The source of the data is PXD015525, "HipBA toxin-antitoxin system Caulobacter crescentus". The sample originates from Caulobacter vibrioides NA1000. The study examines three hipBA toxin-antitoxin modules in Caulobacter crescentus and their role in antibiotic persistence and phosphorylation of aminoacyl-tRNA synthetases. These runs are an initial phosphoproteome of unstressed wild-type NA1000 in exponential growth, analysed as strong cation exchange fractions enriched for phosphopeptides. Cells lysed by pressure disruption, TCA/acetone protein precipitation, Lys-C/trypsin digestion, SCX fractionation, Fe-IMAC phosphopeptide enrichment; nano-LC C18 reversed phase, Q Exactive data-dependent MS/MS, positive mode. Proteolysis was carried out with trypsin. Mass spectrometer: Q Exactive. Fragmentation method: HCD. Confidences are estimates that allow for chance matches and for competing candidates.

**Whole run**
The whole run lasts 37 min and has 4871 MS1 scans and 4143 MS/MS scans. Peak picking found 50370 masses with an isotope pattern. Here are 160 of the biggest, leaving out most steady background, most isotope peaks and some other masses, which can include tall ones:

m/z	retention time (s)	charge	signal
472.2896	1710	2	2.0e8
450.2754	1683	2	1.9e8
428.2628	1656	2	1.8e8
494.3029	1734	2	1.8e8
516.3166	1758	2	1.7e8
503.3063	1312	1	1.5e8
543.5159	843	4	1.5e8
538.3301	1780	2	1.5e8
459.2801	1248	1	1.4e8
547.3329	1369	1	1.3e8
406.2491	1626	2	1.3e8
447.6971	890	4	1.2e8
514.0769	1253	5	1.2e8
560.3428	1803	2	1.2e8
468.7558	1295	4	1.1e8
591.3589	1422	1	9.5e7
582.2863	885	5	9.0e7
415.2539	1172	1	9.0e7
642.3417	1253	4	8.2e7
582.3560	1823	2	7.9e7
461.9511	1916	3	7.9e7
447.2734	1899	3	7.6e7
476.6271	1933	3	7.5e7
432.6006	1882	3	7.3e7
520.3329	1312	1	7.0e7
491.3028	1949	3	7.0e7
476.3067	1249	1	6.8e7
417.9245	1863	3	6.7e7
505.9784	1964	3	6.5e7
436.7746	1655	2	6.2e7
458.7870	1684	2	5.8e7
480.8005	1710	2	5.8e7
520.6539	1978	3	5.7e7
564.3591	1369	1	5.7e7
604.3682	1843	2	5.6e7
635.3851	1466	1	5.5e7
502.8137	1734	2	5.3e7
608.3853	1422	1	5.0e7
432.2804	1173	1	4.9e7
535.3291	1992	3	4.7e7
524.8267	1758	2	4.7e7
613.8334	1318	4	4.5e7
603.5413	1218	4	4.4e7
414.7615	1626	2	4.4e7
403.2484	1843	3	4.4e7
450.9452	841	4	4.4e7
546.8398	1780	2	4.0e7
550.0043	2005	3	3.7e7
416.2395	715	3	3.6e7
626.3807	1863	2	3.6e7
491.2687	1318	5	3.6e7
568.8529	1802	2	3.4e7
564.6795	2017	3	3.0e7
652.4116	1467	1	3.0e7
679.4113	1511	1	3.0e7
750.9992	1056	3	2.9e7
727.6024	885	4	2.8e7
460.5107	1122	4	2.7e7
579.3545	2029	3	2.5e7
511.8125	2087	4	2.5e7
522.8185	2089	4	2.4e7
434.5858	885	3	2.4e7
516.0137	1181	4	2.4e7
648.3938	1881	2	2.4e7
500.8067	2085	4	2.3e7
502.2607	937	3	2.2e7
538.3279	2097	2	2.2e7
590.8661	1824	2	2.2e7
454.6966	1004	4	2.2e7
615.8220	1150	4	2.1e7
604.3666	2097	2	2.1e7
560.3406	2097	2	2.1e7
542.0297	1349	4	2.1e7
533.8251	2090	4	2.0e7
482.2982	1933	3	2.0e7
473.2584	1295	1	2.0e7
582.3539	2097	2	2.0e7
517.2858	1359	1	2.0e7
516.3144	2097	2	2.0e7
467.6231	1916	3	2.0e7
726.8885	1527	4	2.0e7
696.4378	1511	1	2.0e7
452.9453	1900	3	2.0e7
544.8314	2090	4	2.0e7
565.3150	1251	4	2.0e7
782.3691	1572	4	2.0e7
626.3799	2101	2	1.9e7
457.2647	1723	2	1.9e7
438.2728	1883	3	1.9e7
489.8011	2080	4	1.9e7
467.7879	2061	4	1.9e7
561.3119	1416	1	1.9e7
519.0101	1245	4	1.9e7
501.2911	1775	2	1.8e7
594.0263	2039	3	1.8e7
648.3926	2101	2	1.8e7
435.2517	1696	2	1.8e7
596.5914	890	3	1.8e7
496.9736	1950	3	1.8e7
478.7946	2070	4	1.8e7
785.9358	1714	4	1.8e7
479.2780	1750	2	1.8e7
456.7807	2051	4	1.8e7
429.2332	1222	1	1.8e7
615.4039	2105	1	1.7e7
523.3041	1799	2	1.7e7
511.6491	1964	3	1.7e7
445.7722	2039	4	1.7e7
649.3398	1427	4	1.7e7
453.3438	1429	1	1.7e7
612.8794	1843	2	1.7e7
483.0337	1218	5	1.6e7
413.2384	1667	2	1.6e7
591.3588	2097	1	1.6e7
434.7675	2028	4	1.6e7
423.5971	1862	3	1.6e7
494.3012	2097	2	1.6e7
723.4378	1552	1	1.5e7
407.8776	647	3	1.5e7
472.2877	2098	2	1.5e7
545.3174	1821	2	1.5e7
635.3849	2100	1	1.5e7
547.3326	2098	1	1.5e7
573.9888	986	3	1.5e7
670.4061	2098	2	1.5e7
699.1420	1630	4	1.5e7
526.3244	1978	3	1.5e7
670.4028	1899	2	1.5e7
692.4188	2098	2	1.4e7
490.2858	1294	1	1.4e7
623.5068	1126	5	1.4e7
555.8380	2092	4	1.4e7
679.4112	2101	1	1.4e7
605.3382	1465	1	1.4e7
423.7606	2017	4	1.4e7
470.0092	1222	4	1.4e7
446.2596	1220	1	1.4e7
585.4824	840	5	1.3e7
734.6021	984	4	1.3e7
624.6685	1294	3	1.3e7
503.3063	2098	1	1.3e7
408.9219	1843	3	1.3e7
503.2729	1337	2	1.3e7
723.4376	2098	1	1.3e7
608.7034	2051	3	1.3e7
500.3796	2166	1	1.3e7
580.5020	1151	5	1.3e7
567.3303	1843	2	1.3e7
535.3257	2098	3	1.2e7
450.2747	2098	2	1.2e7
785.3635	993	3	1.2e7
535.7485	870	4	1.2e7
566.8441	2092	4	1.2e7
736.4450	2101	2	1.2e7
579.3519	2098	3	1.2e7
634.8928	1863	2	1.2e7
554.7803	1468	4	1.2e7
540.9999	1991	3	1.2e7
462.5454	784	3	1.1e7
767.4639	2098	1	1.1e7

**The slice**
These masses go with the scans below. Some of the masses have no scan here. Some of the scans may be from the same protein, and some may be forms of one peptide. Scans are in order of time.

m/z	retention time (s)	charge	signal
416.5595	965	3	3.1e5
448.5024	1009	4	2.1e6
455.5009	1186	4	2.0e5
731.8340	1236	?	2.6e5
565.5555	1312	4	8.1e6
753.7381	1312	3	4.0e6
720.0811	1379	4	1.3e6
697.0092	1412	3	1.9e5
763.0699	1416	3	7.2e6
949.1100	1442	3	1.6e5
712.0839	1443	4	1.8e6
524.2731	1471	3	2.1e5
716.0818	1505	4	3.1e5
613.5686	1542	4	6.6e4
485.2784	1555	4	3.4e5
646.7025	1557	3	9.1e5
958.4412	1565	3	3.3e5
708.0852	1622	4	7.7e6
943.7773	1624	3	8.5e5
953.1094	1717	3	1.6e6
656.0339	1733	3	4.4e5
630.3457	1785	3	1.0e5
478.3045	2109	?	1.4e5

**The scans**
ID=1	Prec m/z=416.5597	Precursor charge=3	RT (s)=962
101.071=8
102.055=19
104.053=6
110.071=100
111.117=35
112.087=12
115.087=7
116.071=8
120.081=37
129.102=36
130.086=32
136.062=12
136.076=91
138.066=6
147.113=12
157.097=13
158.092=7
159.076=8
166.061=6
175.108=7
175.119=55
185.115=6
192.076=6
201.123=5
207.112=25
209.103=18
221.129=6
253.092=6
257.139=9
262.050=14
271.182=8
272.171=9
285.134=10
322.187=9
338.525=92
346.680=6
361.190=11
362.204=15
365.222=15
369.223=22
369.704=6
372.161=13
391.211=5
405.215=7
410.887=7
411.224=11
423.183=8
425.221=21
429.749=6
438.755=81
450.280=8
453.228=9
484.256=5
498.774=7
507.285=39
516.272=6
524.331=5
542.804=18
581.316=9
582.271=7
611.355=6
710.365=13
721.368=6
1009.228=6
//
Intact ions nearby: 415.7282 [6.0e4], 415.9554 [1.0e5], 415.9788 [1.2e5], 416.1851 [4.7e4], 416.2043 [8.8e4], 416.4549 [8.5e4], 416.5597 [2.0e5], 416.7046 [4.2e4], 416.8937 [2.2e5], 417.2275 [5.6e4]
Leading candidate: YAHFTSPIRR
How sure: almost certain
Identified fragments:
175.12 → y1
271.18 → y4^2+
365.22 → y6^2+
438.76 → y7^2+
507.29 → y8^2+
338.53 → y8^3+
542.80 → y9^2+
362.20 → y9^3+
158.09 → y1-NH3
524.33 → y4-NH3
429.75 → y7-H2O^2+
498.77 → y8-NH3^2+
207.11 → a2
410.89 → precursor-NH3^3+
209.10 → internal AH
257.14 → internal HF-CO
285.13 → internal HF
110.07 → Imm-H
112.09 → Imm-R-NH3
120.08 → Imm-F
136.08 → Imm-Y

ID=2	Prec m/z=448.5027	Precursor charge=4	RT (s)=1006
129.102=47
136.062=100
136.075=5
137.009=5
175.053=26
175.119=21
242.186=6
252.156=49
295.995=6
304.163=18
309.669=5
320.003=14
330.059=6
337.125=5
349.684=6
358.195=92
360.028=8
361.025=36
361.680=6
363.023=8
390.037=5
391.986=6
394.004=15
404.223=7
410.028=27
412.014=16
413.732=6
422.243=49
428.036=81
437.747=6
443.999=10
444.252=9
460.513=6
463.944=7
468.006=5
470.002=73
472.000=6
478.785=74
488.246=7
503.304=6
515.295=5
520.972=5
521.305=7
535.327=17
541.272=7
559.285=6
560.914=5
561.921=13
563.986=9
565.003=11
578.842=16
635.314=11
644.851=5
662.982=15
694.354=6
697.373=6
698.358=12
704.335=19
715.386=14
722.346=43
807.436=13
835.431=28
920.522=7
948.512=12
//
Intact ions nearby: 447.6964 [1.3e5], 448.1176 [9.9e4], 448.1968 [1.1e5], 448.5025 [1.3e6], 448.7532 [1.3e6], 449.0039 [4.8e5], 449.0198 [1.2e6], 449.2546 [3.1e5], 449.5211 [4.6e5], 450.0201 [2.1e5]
Leading candidate: TERTFSIIKPDATRR
How sure: almost certain
Identified fragments:
175.12 → y1
503.30 → y4
252.16 → y4^2+
309.67 → y5^2+
715.39 → y6
358.20 → y6^2+
422.24 → y7^2+
478.79 → y8^2+
535.33 → y9^2+
578.84 → y10^2+
520.97 → y13^3+
563.99 → y14^3+
488.25 → b4
635.31 → b5
722.35 → b6
361.68 → b6^2+
835.43 → b7
948.51 → b8
644.85 → b11^2+
697.37 → y6-H2O
698.36 → y6-NH3
349.68 → y6-NH3^2+
413.73 → y7-NH3^2+
704.34 → b6-H2O
694.35 → a6
807.44 → a7
920.52 → a8
444.00 → precursor-H2O^4+
242.19 → internal IK
541.27 → internal PDATR
444.25 → precursor-H2O^4+ iso1
521.31 → y13^3+ iso1

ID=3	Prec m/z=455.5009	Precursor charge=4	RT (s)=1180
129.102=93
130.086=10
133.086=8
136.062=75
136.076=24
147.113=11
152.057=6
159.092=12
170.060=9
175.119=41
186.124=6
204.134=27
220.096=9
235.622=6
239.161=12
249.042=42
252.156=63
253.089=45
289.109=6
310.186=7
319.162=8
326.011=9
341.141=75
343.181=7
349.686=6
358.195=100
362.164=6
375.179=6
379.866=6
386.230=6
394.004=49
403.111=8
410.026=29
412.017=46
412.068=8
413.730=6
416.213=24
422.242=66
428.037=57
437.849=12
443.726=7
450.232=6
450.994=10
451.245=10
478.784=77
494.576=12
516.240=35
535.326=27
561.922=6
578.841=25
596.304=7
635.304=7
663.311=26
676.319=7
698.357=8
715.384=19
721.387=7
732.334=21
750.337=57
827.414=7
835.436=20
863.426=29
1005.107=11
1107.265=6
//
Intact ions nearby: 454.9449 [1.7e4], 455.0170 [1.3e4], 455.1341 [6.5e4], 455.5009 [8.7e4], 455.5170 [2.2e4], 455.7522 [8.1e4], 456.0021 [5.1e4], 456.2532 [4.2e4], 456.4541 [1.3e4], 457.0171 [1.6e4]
Relative to scan 2, this peptide measures about 27.99 Da heavier. Shared peaks include that scan's y1, y4^2+, y6, y6^2+, y7^2+, y8^2+, y9^2+ and y10^2+. Moved by the same mass: scan 2's b4 to 516.24, b5 to 663.31, b6 to 750.34, b7 to 863.43.
Leading candidate: [+27.9949]-TERTFSIIKPDATRR
How sure: about even
Other contenders: T[+27.9949]ERTFSIIKPDATRR (less likely); TERT[+27.9949]FSIIKPDATRR (less likely)
Identified fragments (first sequence):
175.12 → y1
252.16 → y4^2+
715.38 → y6
358.20 → y6^2+
422.24 → y7^2+
478.78 → y8^2+
535.33 → y9^2+
578.84 → y10^2+
386.23 → y10^3+
516.24 → b4
663.31 → b5
750.34 → b6
863.43 → b7
698.36 → y6-NH3
349.69 → y6-NH3^2+
413.73 → y7-NH3^2+
732.33 → b6-H2O
450.99 → precursor-H2O^4+
451.25 → precursor-NH3^4+

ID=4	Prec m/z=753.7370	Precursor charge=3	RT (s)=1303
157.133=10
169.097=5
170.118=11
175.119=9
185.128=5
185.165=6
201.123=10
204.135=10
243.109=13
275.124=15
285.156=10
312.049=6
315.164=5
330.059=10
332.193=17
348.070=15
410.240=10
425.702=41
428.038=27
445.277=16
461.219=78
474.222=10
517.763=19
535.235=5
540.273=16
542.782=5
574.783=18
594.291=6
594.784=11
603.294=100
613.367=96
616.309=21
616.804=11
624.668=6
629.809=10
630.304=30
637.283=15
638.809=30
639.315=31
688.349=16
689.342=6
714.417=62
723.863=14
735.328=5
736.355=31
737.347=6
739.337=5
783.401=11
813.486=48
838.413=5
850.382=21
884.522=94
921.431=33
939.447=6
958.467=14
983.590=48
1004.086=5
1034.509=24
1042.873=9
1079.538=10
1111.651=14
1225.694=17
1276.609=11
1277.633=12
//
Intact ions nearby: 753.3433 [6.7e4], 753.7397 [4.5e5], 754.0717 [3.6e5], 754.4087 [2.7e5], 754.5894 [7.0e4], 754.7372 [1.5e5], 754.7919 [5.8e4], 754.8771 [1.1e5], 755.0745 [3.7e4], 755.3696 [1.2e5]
Leading candidate: HHQAYVNALNGAVAVTPALQGK
How sure: almost certain
Identified fragments:
204.14 → y2
332.19 → y3
445.28 → y4
613.37 → y6
714.42 → y7
813.49 → y8
884.52 → y9
983.59 → y10
1111.65 → y12
1225.69 → y13
275.12 → b2
474.22 → b4
637.28 → b5
736.36 → b6
425.70 → b7^2+
921.43 → b8
461.22 → b8^2+
1034.51 → b9
517.76 → b9^2+
574.78 → b10^2+
603.29 → b11^2+
1276.61 → b12
638.81 → b12^2+
688.35 → b13^2+
723.86 → b14^2+
315.16 → y3-NH3
594.29 → b11-H2O^2+
594.78 → b11-NH3^2+
629.81 → b12-H2O^2+
630.30 → b12-NH3^2+
157.13 → internal AL-CO
169.10 → internal PA
185.13 → internal AL
201.12 → internal VT
243.11 → internal NGA
285.16 → internal VNA
410.24 → internal PALQ
639.32 → b12^2+ iso1

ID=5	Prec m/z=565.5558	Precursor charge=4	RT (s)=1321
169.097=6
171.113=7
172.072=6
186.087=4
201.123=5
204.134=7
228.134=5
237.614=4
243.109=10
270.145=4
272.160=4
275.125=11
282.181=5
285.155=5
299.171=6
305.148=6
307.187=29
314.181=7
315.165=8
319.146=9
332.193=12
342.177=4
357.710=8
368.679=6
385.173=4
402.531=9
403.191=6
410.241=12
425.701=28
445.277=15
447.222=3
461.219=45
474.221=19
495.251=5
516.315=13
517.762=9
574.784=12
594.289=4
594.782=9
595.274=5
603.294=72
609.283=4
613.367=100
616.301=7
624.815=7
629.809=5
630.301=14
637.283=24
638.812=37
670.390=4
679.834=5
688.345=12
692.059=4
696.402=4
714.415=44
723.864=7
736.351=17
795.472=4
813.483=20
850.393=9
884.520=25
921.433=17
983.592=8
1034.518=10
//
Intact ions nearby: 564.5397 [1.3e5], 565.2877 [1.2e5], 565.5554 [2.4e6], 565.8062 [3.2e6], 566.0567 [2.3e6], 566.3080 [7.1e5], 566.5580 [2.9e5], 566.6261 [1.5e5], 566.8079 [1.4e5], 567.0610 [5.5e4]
The same neutral mass as scan 4, in a different charge state and at about the same time. Shared peaks include scan 4's y2, y3, y4, y6, y7, y8, y9 and y10.
Leading candidate: HHQAYVNALNGAVAVTPALQGK
How sure: almost certain
Identified fragments:
204.13 → y2
332.19 → y3
445.28 → y4
516.32 → y5
613.37 → y6
307.19 → y6^2+
714.42 → y7
357.71 → y7^2+
813.48 → y8
884.52 → y9
983.59 → y10
275.13 → b2
474.22 → b4
237.61 → b4^2+
637.28 → b5
319.15 → b5^2+
736.35 → b6
368.68 → b6^2+
850.39 → b7
425.70 → b7^2+
921.43 → b8
461.22 → b8^2+
1034.52 → b9
517.76 → b9^2+
574.78 → b10^2+
603.29 → b11^2+
402.53 → b11^3+
638.81 → b12^2+
688.35 → b13^2+
723.86 → b14^2+
314.18 → y3-H2O
315.17 → y3-NH3
696.40 → y7-H2O
795.47 → y8-H2O
385.17 → b3-H2O
594.29 → b11-H2O^2+
594.78 → b11-NH3^2+
629.81 → b12-H2O^2+
630.30 → b12-NH3^2+
679.83 → b13-NH3^2+
169.10 → internal PA
171.11 → internal AV
172.07 → internal NG
186.09 → internal NA
201.12 → internal VT
228.13 → internal LN
243.11 → internal NGA
270.15 → internal TPA
272.16 → internal AVT
282.18 → internal PAL
285.16 → internal VNA
299.17 → internal NAL
342.18 → internal NGAV
410.24 → internal PALQ

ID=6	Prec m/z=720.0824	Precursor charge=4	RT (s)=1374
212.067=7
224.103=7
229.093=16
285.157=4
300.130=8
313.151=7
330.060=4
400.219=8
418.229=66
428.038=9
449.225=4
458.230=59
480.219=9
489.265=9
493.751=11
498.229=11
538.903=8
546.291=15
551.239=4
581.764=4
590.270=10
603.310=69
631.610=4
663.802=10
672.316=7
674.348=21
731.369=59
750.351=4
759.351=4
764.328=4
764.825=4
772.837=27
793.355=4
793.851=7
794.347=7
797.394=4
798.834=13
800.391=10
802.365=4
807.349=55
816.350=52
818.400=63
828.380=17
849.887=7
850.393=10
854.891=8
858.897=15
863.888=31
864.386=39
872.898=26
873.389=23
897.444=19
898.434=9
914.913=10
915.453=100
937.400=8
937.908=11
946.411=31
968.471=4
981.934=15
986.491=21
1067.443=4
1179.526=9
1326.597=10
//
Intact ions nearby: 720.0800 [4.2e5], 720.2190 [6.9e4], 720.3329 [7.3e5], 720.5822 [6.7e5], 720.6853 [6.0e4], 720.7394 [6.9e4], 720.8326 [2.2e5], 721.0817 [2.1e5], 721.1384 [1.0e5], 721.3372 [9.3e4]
Leading candidate: NNAGGHYNHTLFW[+31.9898]SLM[+15.9949]APSGAGGAPSSK
How sure: highly likely
Identified fragments:
418.23 → y4
489.27 → y5
546.29 → y6
603.31 → y7
674.35 → y8
731.37 → y9
818.40 → y10
915.45 → y11
458.23 → y11^2+
986.49 → y12
493.75 → y12^2+
849.89 → y17^2+
229.09 → b2
300.13 → b3
1179.53 → b11
590.27 → b11^2+
1326.60 → b12
663.80 → b12^2+
772.84 → b13^2+
816.35 → b14^2+
872.90 → b15^2+
946.41 → b16^2+
981.93 → b17^2+
400.22 → y4-H2O
800.39 → y10-H2O
897.44 → y11-H2O
898.43 → y11-NH3
449.23 → y11-H2O^2+
968.47 → y12-H2O
212.07 → b2-NH3
764.33 → b13-NH3^2+
807.35 → b14-H2O^2+
863.89 → b15-H2O^2+
864.39 → b15-NH3^2+
937.40 → b16-H2O^2+
937.91 → b16-NH3^2+
313.15 → internal APSG
764.83 → b13-NH3^2+ iso1
850.39 → y17^2+ iso1

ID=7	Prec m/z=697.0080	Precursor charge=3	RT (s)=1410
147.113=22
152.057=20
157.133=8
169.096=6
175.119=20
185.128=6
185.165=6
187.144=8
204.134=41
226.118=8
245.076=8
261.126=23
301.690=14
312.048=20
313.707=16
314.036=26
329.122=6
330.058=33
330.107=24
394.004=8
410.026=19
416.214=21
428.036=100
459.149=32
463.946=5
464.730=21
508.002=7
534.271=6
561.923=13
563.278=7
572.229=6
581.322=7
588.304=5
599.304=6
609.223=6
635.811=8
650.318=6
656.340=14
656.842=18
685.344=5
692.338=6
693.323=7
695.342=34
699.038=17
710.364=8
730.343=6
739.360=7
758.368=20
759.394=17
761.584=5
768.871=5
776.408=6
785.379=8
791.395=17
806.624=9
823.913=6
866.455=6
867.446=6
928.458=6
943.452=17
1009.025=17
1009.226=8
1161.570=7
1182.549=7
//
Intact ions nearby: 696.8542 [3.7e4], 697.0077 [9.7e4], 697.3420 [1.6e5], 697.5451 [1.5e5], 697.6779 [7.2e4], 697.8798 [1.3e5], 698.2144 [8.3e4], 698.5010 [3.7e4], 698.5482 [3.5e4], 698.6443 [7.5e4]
Leading candidate: [+27.9949]-WDEIKPQVHHVEFPDGK
How sure: highly likely
Identified fragments:
147.11 → y1
204.13 → y2
416.21 → y4
563.28 → y5
791.40 → y7
928.46 → y8
464.73 → y8^2+
695.34 → y12^2+
759.39 → y13^2+
330.11 → b2
459.15 → b3
572.23 → b4
1161.57 → b9
943.45 → b15^2+
599.30 → internal PQVHH

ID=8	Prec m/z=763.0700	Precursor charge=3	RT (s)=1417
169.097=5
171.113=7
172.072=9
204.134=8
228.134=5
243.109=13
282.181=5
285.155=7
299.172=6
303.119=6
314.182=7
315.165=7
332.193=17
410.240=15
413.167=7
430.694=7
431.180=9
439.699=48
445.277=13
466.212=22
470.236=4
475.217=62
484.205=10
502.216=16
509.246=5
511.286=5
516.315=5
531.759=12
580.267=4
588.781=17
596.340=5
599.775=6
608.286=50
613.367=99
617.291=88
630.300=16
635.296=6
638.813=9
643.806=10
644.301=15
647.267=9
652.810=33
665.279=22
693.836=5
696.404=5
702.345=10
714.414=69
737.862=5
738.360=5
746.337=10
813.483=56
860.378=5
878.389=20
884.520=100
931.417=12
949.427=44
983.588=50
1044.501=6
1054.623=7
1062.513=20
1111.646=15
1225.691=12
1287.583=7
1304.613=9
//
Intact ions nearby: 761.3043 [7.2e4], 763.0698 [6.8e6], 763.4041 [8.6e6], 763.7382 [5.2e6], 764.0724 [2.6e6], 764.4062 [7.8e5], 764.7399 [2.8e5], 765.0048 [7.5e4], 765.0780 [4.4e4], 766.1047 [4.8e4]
Relative to scan 5, the neutral mass is about 27.99 Da heavier. Shared peaks include that scan's y3, y4, y5, y6, y7, y8, y9 and y10. Shifted by that mass, divided by the ion's charge: scan 5's b2 to 303.12, b4 to 502.22, b5 to 665.28, b7 to 878.39, b7^2+ to 439.70.
Leading candidate: [+27.9949]-HHQAYVNALNGAVAVTPALQGK
How sure: more likely than not
Identified fragments:
204.13 → y2
332.19 → y3
445.28 → y4
516.32 → y5
613.37 → y6
714.41 → y7
813.48 → y8
884.52 → y9
983.59 → y10
1054.62 → y11
1111.65 → y12
1225.69 → y13
303.12 → b2
431.18 → b3
502.22 → b4
665.28 → b5
878.39 → b7
439.70 → b7^2+
949.43 → b8
475.22 → b8^2+
1062.51 → b9
531.76 → b9^2+
588.78 → b10^2+
617.29 → b11^2+
1304.61 → b12
652.81 → b12^2+
702.35 → b13^2+
737.86 → b14^2+
314.18 → y3-H2O
315.17 → y3-NH3
596.34 → y6-NH3
696.40 → y7-H2O
413.17 → b3-H2O
484.21 → b4-H2O
647.27 → b5-H2O
746.34 → b6-H2O
860.38 → b7-H2O
430.69 → b7-H2O^2+
931.42 → b8-H2O
466.21 → b8-H2O^2+
1044.50 → b9-H2O
580.27 → b10-NH3^2+
608.29 → b11-H2O^2+
1287.58 → b12-NH3
643.81 → b12-H2O^2+
644.30 → b12-NH3^2+
693.84 → b13-NH3^2+
169.10 → internal PA
171.11 → internal AV
172.07 → internal NG
228.13 → internal LN
243.11 → internal NGA
282.18 → internal PAL
285.16 → internal VNA
299.17 → internal NAL
410.24 → internal PALQ
738.36 → b14^2+ iso1

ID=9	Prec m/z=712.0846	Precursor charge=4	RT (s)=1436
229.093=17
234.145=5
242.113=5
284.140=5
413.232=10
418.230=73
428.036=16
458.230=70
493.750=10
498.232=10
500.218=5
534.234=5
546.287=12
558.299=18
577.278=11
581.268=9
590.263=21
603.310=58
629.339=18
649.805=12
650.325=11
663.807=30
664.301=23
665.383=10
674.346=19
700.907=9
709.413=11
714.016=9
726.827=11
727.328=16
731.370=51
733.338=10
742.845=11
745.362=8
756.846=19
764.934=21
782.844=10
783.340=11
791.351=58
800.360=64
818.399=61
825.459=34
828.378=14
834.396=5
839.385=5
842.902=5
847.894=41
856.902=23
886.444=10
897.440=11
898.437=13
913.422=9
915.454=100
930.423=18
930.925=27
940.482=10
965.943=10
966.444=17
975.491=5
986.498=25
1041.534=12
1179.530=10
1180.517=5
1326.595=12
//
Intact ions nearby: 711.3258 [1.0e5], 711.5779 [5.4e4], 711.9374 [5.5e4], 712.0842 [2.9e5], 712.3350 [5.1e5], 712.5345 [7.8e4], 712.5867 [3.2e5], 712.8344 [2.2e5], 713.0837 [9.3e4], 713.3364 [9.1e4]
Compared with scan 6, this peptide measures about 31.99 Da lighter. Shared peaks include that scan's y7, y8, y9, y10, y11, y11^2+, y12 and y12^2+. Moved by the same mass, divided by the ion's charge: scan 6's b13^2+ to 756.85, b14^2+ to 800.36, b15^2+ to 856.90, b16^2+ to 930.42, b17^2+ to 965.94.
Leading candidate: NNAGGHYNHTLFWSLM[+15.9949]APSGAGGAPSSK
How sure: almost certain
Identified fragments:
234.15 → y2
418.23 → y4
546.29 → y6
603.31 → y7
674.35 → y8
731.37 → y9
818.40 → y10
915.45 → y11
458.23 → y11^2+
986.50 → y12
493.75 → y12^2+
229.09 → b2
1179.53 → b11
590.26 → b11^2+
1326.60 → b12
663.81 → b12^2+
756.85 → b13^2+
800.36 → b14^2+
856.90 → b15^2+
930.42 → b16^2+
965.94 → b17^2+
897.44 → y11-H2O
898.44 → y11-NH3
581.27 → b11-H2O^2+
791.35 → b14-H2O^2+
847.89 → b15-H2O^2+
242.11 → internal PSG
930.93 → b16^2+ iso1
966.44 → b17^2+ iso1

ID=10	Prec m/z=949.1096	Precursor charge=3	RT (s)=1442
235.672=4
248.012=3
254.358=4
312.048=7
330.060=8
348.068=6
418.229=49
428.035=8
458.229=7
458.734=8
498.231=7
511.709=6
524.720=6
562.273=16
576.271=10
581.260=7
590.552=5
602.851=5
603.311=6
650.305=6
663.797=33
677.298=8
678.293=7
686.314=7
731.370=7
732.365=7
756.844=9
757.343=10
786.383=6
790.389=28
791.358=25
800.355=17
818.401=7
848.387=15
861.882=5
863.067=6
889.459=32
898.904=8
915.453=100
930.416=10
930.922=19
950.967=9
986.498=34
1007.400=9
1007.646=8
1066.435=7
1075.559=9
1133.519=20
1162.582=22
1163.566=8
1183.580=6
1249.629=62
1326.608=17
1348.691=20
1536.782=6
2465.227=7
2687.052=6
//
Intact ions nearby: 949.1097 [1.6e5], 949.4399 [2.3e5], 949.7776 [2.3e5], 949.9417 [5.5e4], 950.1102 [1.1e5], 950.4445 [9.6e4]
The same neutral mass as scan 9, at another charge and at about the same time. Recurring here: that scan's b16^2+, y4, y7, y9, y10, y11, y11^2+ and y12.
Leading candidate: NNAGGHYNHTLFWSLM[+15.9949]APSGAGGAPSSK
How sure: highly likely
Identified fragments:
418.23 → y4
603.31 → y7
731.37 → y9
818.40 → y10
915.45 → y11
458.23 → y11^2+
986.50 → y12
1133.52 → y13
1066.44 → b10
1326.61 → b12
663.80 → b12^2+
756.84 → b13^2+
800.36 → b14^2+
930.42 → b16^2+
524.72 → b10-H2O^2+
581.26 → b11-H2O^2+
791.36 → b14-H2O^2+
848.39 → b15-NH3^2+
458.73 → y11^2+ iso1
757.34 → b13^2+ iso1
930.92 → b16^2+ iso1

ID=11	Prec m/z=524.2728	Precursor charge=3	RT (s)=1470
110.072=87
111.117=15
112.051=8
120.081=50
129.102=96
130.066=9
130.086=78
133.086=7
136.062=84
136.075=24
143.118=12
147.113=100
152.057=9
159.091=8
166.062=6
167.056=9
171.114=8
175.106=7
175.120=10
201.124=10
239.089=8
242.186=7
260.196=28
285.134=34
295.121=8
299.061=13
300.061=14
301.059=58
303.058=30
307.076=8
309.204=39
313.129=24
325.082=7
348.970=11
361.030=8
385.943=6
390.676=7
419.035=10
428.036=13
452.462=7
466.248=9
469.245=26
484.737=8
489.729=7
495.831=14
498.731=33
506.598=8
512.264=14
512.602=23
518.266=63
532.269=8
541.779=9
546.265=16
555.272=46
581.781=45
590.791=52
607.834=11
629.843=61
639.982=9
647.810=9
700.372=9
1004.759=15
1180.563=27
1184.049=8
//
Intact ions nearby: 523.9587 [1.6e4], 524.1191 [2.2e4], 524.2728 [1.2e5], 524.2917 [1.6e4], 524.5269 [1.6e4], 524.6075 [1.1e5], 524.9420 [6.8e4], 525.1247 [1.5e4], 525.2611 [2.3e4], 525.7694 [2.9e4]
Leading candidate: [+27.9949]-FHTERPEALAMLK
How sure: more likely than not
Identified fragments:
147.11 → y1
260.20 → y2
629.84 → y11^2+
313.13 → b2
498.73 → b8^2+
555.27 → b9^2+
1180.56 → b10
590.79 → b10^2+
129.10 → y1-H2O
130.09 → y1-NH3
242.19 → y2-H2O
295.12 → b2-H2O
489.73 → b8-H2O^2+
546.27 → b9-H2O^2+
581.78 → b10-H2O^2+
285.13 → a2
518.27 → precursor-H2O^3+
110.07 → Imm-H
120.08 → Imm-F

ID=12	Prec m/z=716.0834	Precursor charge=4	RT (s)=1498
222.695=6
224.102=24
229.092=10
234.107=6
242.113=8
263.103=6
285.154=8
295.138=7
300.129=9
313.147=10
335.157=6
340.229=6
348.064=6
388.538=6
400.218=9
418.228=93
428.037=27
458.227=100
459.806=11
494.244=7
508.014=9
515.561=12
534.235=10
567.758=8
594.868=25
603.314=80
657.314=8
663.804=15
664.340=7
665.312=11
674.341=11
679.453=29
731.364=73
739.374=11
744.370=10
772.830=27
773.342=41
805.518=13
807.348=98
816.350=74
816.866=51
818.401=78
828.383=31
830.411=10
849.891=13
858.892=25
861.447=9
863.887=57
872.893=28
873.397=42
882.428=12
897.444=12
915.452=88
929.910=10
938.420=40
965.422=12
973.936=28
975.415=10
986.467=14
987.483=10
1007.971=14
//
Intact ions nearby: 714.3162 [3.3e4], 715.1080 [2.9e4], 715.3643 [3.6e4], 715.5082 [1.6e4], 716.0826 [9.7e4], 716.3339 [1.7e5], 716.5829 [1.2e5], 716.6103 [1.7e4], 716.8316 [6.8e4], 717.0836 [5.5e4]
Leading candidate: NNAGGHYNHTLFW[+31.9898]SLMAPSGAGGAPSSK
How sure: about even
Identified fragments:
418.23 → y4
603.31 → y7
674.34 → y8
731.36 → y9
818.40 → y10
915.45 → y11
458.23 → y11^2+
229.09 → b2
300.13 → b3
663.80 → b12^2+
772.83 → b13^2+
515.56 → b13^3+
816.35 → b14^2+
872.89 → b15^2+
938.42 → b16^2+
973.94 → b17^2+
400.22 → y4-H2O
657.31 → y8-NH3
897.44 → y11-H2O
807.35 → b14-H2O^2+
863.89 → b15-H2O^2+
929.91 → b16-NH3^2+
965.42 → b17-NH3^2+
224.10 → internal PSG-H2O
242.11 → internal PSG
873.40 → b15^2+ iso1

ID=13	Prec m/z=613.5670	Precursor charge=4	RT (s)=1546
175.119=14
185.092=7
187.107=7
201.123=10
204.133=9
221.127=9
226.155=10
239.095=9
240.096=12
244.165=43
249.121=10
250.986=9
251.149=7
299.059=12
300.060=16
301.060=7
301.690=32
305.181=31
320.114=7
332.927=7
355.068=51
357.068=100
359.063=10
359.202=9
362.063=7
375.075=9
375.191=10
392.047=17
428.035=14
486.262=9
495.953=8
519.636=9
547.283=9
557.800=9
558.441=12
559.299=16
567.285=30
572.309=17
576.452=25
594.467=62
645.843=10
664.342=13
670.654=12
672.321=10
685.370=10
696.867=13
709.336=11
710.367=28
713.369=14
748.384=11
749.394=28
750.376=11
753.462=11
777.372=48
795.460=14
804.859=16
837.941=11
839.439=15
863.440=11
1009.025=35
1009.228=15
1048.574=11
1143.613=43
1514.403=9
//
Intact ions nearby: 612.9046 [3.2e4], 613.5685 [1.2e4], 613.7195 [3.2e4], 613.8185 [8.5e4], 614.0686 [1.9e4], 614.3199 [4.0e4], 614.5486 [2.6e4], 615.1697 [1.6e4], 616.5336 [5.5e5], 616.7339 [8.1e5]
Leading candidate: AAM[+15.9949]RPSFPSVTFPNHYTLITGK
How sure: highly likely
Identified fragments:
204.13 → y2
305.18 → y3
795.46 → y7
1143.61 → y10
572.31 → y10^2+
645.84 → y11^2+
837.94 → y15^2+
777.37 → b7
187.11 → y2-NH3
201.12 → y4-NH3^2+
713.37 → b7-CH4SO

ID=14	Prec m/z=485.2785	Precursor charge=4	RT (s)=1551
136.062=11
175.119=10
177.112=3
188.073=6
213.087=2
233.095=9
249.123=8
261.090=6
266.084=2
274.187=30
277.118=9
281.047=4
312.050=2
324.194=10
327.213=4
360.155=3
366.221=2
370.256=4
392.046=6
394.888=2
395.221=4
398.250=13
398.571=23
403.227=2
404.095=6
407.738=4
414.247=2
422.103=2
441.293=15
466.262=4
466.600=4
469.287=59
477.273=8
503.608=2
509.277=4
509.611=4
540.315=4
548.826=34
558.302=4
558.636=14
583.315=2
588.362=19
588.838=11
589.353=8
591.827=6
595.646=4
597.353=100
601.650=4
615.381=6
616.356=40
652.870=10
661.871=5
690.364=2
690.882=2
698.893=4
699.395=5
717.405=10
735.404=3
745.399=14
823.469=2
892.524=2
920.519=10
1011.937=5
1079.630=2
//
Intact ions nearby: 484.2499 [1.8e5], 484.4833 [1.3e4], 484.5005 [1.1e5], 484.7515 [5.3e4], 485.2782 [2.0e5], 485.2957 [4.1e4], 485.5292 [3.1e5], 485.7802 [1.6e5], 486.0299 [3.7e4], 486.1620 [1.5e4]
Leading candidate: RVAAAFEPPLRDLVEVR
How sure: almost certain
Identified fragments:
175.12 → y1
274.19 → y2
403.23 → y3
615.38 → y5
548.83 → y9^2+
366.22 → y9^3+
597.35 → y10^2+
398.57 → y10^3+
661.87 → y11^2+
735.40 → y12^2+
327.21 → b3
398.25 → b4
469.29 → b5
616.36 → b6
745.40 → b7
540.32 → y9-NH3^2+
588.84 → y10-NH3^2+
652.87 → y11-H2O^2+
370.26 → a4
441.29 → a5
588.36 → a6
717.41 → a7
249.12 → internal FE-CO
277.12 → internal FE

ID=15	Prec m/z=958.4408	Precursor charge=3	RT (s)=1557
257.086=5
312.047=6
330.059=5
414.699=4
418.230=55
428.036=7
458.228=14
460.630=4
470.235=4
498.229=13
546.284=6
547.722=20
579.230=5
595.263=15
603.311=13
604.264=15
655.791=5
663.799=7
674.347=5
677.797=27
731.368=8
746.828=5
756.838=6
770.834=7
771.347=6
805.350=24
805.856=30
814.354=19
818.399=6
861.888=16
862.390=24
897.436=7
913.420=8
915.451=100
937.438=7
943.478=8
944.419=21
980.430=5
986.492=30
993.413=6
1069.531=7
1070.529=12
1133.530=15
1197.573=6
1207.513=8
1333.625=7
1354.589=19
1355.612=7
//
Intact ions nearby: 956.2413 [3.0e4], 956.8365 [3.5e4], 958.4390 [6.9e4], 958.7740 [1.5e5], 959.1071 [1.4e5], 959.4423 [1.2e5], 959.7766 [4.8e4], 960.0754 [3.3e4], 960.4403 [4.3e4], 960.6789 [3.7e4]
Relative to scan 9, the neutral mass is about 27.99 Da heavier. Recurring here: scan 9's y6, y7, y8, y9, y10, y11, y11^2+ and y12. Moved by the same mass, divided by the ion's charge: that scan's b2 to 257.09, b11 to 1207.51, b11^2+ to 604.26, b12 to 1354.59, b12^2+ to 677.80.
Leading candidate: [+27.9949]-NNAGGHYNHTLFWSLM[+15.9949]APSGAGGAPSSK
How sure: highly likely
Identified fragments:
418.23 → y4
546.28 → y6
603.31 → y7
674.35 → y8
731.37 → y9
818.40 → y10
915.45 → y11
458.23 → y11^2+
986.49 → y12
1133.53 → y13
1333.63 → y15
257.09 → b2
579.23 → b6
547.72 → b10^2+
1207.51 → b11
604.26 → b11^2+
1354.59 → b12
677.80 → b12^2+
770.83 → b13^2+
814.35 → b14^2+
944.42 → b16^2+
897.44 → y11-H2O
1069.53 → y13-CH4SO
595.26 → b11-H2O^2+
805.35 → b14-H2O^2+
805.86 → b14-NH3^2+
861.89 → b15-H2O^2+
862.39 → b15-NH3^2+
1355.61 → b27-NH3^2+

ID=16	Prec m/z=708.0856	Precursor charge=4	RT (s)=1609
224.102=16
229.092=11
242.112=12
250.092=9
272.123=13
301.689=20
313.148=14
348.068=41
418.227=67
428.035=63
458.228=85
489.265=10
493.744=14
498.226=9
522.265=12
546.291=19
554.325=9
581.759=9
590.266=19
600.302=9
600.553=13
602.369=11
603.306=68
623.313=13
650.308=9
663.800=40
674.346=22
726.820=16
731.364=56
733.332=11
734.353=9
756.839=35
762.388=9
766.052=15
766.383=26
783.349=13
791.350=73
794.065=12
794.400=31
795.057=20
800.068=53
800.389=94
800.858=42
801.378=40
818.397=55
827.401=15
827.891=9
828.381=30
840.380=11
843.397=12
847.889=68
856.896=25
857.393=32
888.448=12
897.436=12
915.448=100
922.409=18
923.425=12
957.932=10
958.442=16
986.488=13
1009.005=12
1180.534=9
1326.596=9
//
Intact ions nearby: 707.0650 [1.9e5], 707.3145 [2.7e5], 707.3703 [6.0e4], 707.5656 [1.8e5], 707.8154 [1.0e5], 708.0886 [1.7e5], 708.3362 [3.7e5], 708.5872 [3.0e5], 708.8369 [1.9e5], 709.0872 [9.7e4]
Compared with scan 10, this peptide measures about 15.99 Da lighter. Recurring here: that scan's b13^2+, y4, y7, y9, y10, y11, y11^2+ and y12. Shifted by that mass, divided by the ion's charge: that scan's b16^2+ to 922.41.
Leading candidate: NNAGGHYNHTLFWSLMAPSGAGGAPSSK
How sure: almost certain
Identified fragments:
418.23 → y4
489.27 → y5
546.29 → y6
603.31 → y7
674.35 → y8
731.36 → y9
818.40 → y10
915.45 → y11
458.23 → y11^2+
986.49 → y12
493.74 → y12^2+
229.09 → b2
590.27 → b11^2+
1326.60 → b12
663.80 → b12^2+
756.84 → b13^2+
856.90 → b15^2+
922.41 → b16^2+
957.93 → b17^2+
800.39 → y10-H2O
801.38 → y10-NH3
897.44 → y11-H2O
581.76 → b11-NH3^2+
791.35 → b14-H2O^2+
847.89 → b15-H2O^2+
224.10 → internal PSG-H2O
242.11 → internal PSG
272.12 → internal PSS
313.15 → internal APSG
857.39 → b15^2+ iso1
958.44 → b17^2+ iso1

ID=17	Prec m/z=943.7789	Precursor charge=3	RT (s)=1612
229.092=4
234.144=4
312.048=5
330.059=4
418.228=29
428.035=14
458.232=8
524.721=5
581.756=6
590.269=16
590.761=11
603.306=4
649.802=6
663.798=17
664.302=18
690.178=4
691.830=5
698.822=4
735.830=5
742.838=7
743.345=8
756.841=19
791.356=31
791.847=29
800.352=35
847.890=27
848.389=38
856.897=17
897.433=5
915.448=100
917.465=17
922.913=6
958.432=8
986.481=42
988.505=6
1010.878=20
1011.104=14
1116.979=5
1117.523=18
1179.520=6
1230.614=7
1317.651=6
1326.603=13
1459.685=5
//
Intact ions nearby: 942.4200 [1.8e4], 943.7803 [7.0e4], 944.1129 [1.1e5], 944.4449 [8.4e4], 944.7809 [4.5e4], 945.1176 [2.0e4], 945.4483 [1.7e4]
The same neutral mass as scan 16, in a different charge state and at about the same time. Shared peaks include scan 16's b12^2+, b13^2+, b15^2+, y4, y7, y11, y11^2+ and y12.
Leading candidate: NNAGGHYNHTLFWSLMAPSGAGGAPSSK
How sure: highly likely
Identified fragments:
234.14 → y2
418.23 → y4
603.31 → y7
915.45 → y11
458.23 → y11^2+
986.48 → y12
1117.52 → y13
1230.61 → y14
1317.65 → y15
229.09 → b2
1179.52 → b11
590.27 → b11^2+
1326.60 → b12
663.80 → b12^2+
756.84 → b13^2+
800.35 → b14^2+
856.90 → b15^2+
897.43 → y11-H2O
524.72 → b10-H2O^2+
581.76 → b11-NH3^2+
791.36 → b14-H2O^2+
791.85 → b14-NH3^2+
847.89 → b15-H2O^2+
848.39 → b15-NH3^2+
664.30 → b12^2+ iso1

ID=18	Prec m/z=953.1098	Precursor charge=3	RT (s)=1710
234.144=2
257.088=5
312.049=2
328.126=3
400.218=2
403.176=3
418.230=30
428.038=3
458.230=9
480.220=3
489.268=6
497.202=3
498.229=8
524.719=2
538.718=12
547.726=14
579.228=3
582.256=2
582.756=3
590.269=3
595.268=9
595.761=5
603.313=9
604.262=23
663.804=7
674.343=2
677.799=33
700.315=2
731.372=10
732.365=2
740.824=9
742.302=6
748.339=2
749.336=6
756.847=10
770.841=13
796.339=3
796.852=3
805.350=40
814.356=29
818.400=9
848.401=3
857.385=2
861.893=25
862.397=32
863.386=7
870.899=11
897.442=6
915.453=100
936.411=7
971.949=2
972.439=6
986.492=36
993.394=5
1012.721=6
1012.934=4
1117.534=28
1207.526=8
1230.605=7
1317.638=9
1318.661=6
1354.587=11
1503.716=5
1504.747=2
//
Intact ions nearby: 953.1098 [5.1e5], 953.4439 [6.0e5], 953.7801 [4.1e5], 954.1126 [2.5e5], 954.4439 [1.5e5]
Compared with scan 15, this peptide measures about 15.99 Da lighter. Recurring here: scan 15's y4, y7, y8, y9, y10, y11, y11^2+ and y12. Shifted by that mass, divided by the ion's charge: scan 15's b16^2+ to 936.41, y13 to 1117.53, y15 to 1317.64.
Leading candidate: [+27.9949]-NNAGGHYNHTLFWSLMAPSGAGGAPSSK
How sure: highly likely
Identified fragments:
234.14 → y2
418.23 → y4
489.27 → y5
603.31 → y7
674.34 → y8
731.37 → y9
818.40 → y10
915.45 → y11
458.23 → y11^2+
986.49 → y12
1117.53 → y13
1230.61 → y14
1317.64 → y15
1503.72 → y16
257.09 → b2
328.13 → b3
579.23 → b6
742.30 → b7
993.39 → b9
497.20 → b9^2+
547.73 → b10^2+
1207.53 → b11
604.26 → b11^2+
1354.59 → b12
677.80 → b12^2+
770.84 → b13^2+
814.36 → b14^2+
870.90 → b15^2+
936.41 → b16^2+
971.95 → b17^2+
400.22 → y4-H2O
897.44 → y11-H2O
538.72 → b10-H2O^2+
595.27 → b11-H2O^2+
595.76 → b11-NH3^2+
805.35 → b14-H2O^2+
861.89 → b15-H2O^2+
862.40 → b15-NH3^2+

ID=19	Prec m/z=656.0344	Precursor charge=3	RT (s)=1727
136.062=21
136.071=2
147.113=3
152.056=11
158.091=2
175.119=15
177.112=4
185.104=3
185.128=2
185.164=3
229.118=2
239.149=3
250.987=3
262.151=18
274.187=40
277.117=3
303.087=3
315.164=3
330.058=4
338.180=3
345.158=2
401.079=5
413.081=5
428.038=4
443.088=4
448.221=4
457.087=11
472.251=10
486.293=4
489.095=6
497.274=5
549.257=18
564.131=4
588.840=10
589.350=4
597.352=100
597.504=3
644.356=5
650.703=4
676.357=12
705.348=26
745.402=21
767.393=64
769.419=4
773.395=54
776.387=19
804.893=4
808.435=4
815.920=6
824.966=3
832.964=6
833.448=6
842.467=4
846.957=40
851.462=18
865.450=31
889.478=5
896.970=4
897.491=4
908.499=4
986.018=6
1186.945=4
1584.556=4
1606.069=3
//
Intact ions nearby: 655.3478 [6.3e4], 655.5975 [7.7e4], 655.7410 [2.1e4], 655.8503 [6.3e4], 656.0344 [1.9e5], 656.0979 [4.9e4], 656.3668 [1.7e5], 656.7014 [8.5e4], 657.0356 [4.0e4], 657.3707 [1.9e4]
Leading candidate: [+27.9949]-RVAAAFEPPLRDLVEVR
How sure: less likely
Identified fragments:
175.12 → y1
274.19 → y2
597.35 → y10^2+
185.10 → b1
644.36 → b6
773.40 → b7
676.36 → b12^2+
846.96 → b15^2+
158.09 → y1-NH3
588.84 → y10-NH3^2+
832.96 → y15-H2O^2+
833.45 → y15-NH3^2+
338.18 → b3-NH3
745.40 → a7
229.12 → internal DL
277.12 → internal FE

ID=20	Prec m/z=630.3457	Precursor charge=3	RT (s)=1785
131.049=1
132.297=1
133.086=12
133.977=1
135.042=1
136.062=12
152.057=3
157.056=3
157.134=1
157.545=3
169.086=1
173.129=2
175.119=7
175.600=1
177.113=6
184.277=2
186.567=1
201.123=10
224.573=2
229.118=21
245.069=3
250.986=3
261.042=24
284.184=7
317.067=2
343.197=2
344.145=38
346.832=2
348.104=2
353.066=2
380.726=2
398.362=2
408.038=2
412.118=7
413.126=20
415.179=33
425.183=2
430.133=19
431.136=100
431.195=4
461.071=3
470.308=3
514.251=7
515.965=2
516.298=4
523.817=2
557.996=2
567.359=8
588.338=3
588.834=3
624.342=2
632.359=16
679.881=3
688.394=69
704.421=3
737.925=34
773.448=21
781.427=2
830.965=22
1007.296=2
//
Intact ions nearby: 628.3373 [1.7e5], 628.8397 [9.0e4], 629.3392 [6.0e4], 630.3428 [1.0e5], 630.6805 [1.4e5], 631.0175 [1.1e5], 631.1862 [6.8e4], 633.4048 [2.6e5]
Leading candidate: [+27.9949]-SLDAVLSEVSRHPPVVR
How sure: highly likely
Identified fragments:
175.12 → y1
470.31 → y4
567.36 → y5
284.18 → y5^2+
704.42 → y6
523.82 → y9^2+
588.34 → y10^2+
688.39 → y12^2+
737.93 → y13^2+
773.45 → y14^2+
515.97 → y14^3+
830.97 → y15^2+
229.12 → b2
344.15 → b3
415.18 → b4
514.25 → b5
679.88 → y12-NH3^2+
201.12 → a2
624.34 → precursor-H2O^3+
516.30 → y14^3+ iso1
588.83 → y10^2+ iso1

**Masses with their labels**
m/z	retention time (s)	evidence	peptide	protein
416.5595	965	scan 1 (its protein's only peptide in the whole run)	YAHFTSPIRR	rnr (rests on one peptide)
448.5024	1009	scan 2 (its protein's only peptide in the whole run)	TERTFSIIKPDATRR	ndk (rests on one peptide)
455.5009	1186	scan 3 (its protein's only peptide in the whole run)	[+27.9949]-TERTFSIIKPDATRR (uncertain)	ndk, if the peptide is right (rests on one peptide)
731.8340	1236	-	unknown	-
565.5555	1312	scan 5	HHQAYVNALNGAVAVTPALQGK	Superoxide dismutase (A0A0H3C8Y7)
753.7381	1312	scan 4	HHQAYVNALNGAVAVTPALQGK	Superoxide dismutase (A0A0H3C8Y7)
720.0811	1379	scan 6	NNAGGHYNHTLFW[+31.9898]SLM[+15.9949]APSGAGGAPSSK	Superoxide dismutase (A0A0H3C8Y7)
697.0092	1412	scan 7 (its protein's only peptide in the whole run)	[+27.9949]-WDEIKPQVHHVEFPDGK	ahcY (rests on one peptide)
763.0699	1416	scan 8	[+27.9949]-HHQAYVNALNGAVAVTPALQGK (uncertain)	Superoxide dismutase (A0A0H3C8Y7), if the peptide is right
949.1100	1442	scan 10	NNAGGHYNHTLFWSLM[+15.9949]APSGAGGAPSSK	Superoxide dismutase (A0A0H3C8Y7)
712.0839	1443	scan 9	NNAGGHYNHTLFWSLM[+15.9949]APSGAGGAPSSK	Superoxide dismutase (A0A0H3C8Y7)
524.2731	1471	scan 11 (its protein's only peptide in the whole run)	[+27.9949]-FHTERPEALAMLK (uncertain)	kynA, if the peptide is right (rests on one peptide)
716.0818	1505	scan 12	NNAGGHYNHTLFW[+31.9898]SLMAPSGAGGAPSSK (only a guess)	Superoxide dismutase (A0A0H3C8Y7), if the peptide is right
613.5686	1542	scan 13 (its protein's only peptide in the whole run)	AAM[+15.9949]RPSFPSVTFPNHYTLITGK	Phosphodiesterase I/nucleotide pyrophosphatase (A0A0H3C690) (rests on one peptide)
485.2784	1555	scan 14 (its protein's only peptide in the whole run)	RVAAAFEPPLRDLVEVR	Nucleotidyltransferase family protein (A0A0H3CBB4) (rests on one peptide)
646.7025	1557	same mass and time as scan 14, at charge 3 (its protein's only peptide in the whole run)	RVAAAFEPPLRDLVEVR	Nucleotidyltransferase family protein (A0A0H3CBB4) (rests on one peptide)
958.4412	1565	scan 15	[+27.9949]-NNAGGHYNHTLFWSLM[+15.9949]APSGAGGAPSSK	Superoxide dismutase (A0A0H3C8Y7)
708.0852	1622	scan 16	NNAGGHYNHTLFWSLMAPSGAGGAPSSK	Superoxide dismutase (A0A0H3C8Y7)
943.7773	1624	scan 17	NNAGGHYNHTLFWSLMAPSGAGGAPSSK	Superoxide dismutase (A0A0H3C8Y7)
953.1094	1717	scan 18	[+27.9949]-NNAGGHYNHTLFWSLMAPSGAGGAPSSK	Superoxide dismutase (A0A0H3C8Y7)
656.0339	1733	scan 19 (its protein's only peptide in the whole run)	[+27.9949]-RVAAAFEPPLRDLVEVR (only a guess)	Nucleotidyltransferase family protein (A0A0H3CBB4), if the peptide is right (rests on one peptide)
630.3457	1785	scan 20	[+27.9949]-SLDAVLSEVSRHPPVVR	Superoxide dismutase (A0A0H3C8Y7)
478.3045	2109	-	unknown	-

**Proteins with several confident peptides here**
- Scans 4, 5, 6, 9, 10, 15, 16, 17, 18 and 20: 3 peptides of Superoxide dismutase (CCNA_01855, A0A0H3C8Y7). These scans cover residues 65-131 of its 238 residues. Scans 8 and 12 may belong here too.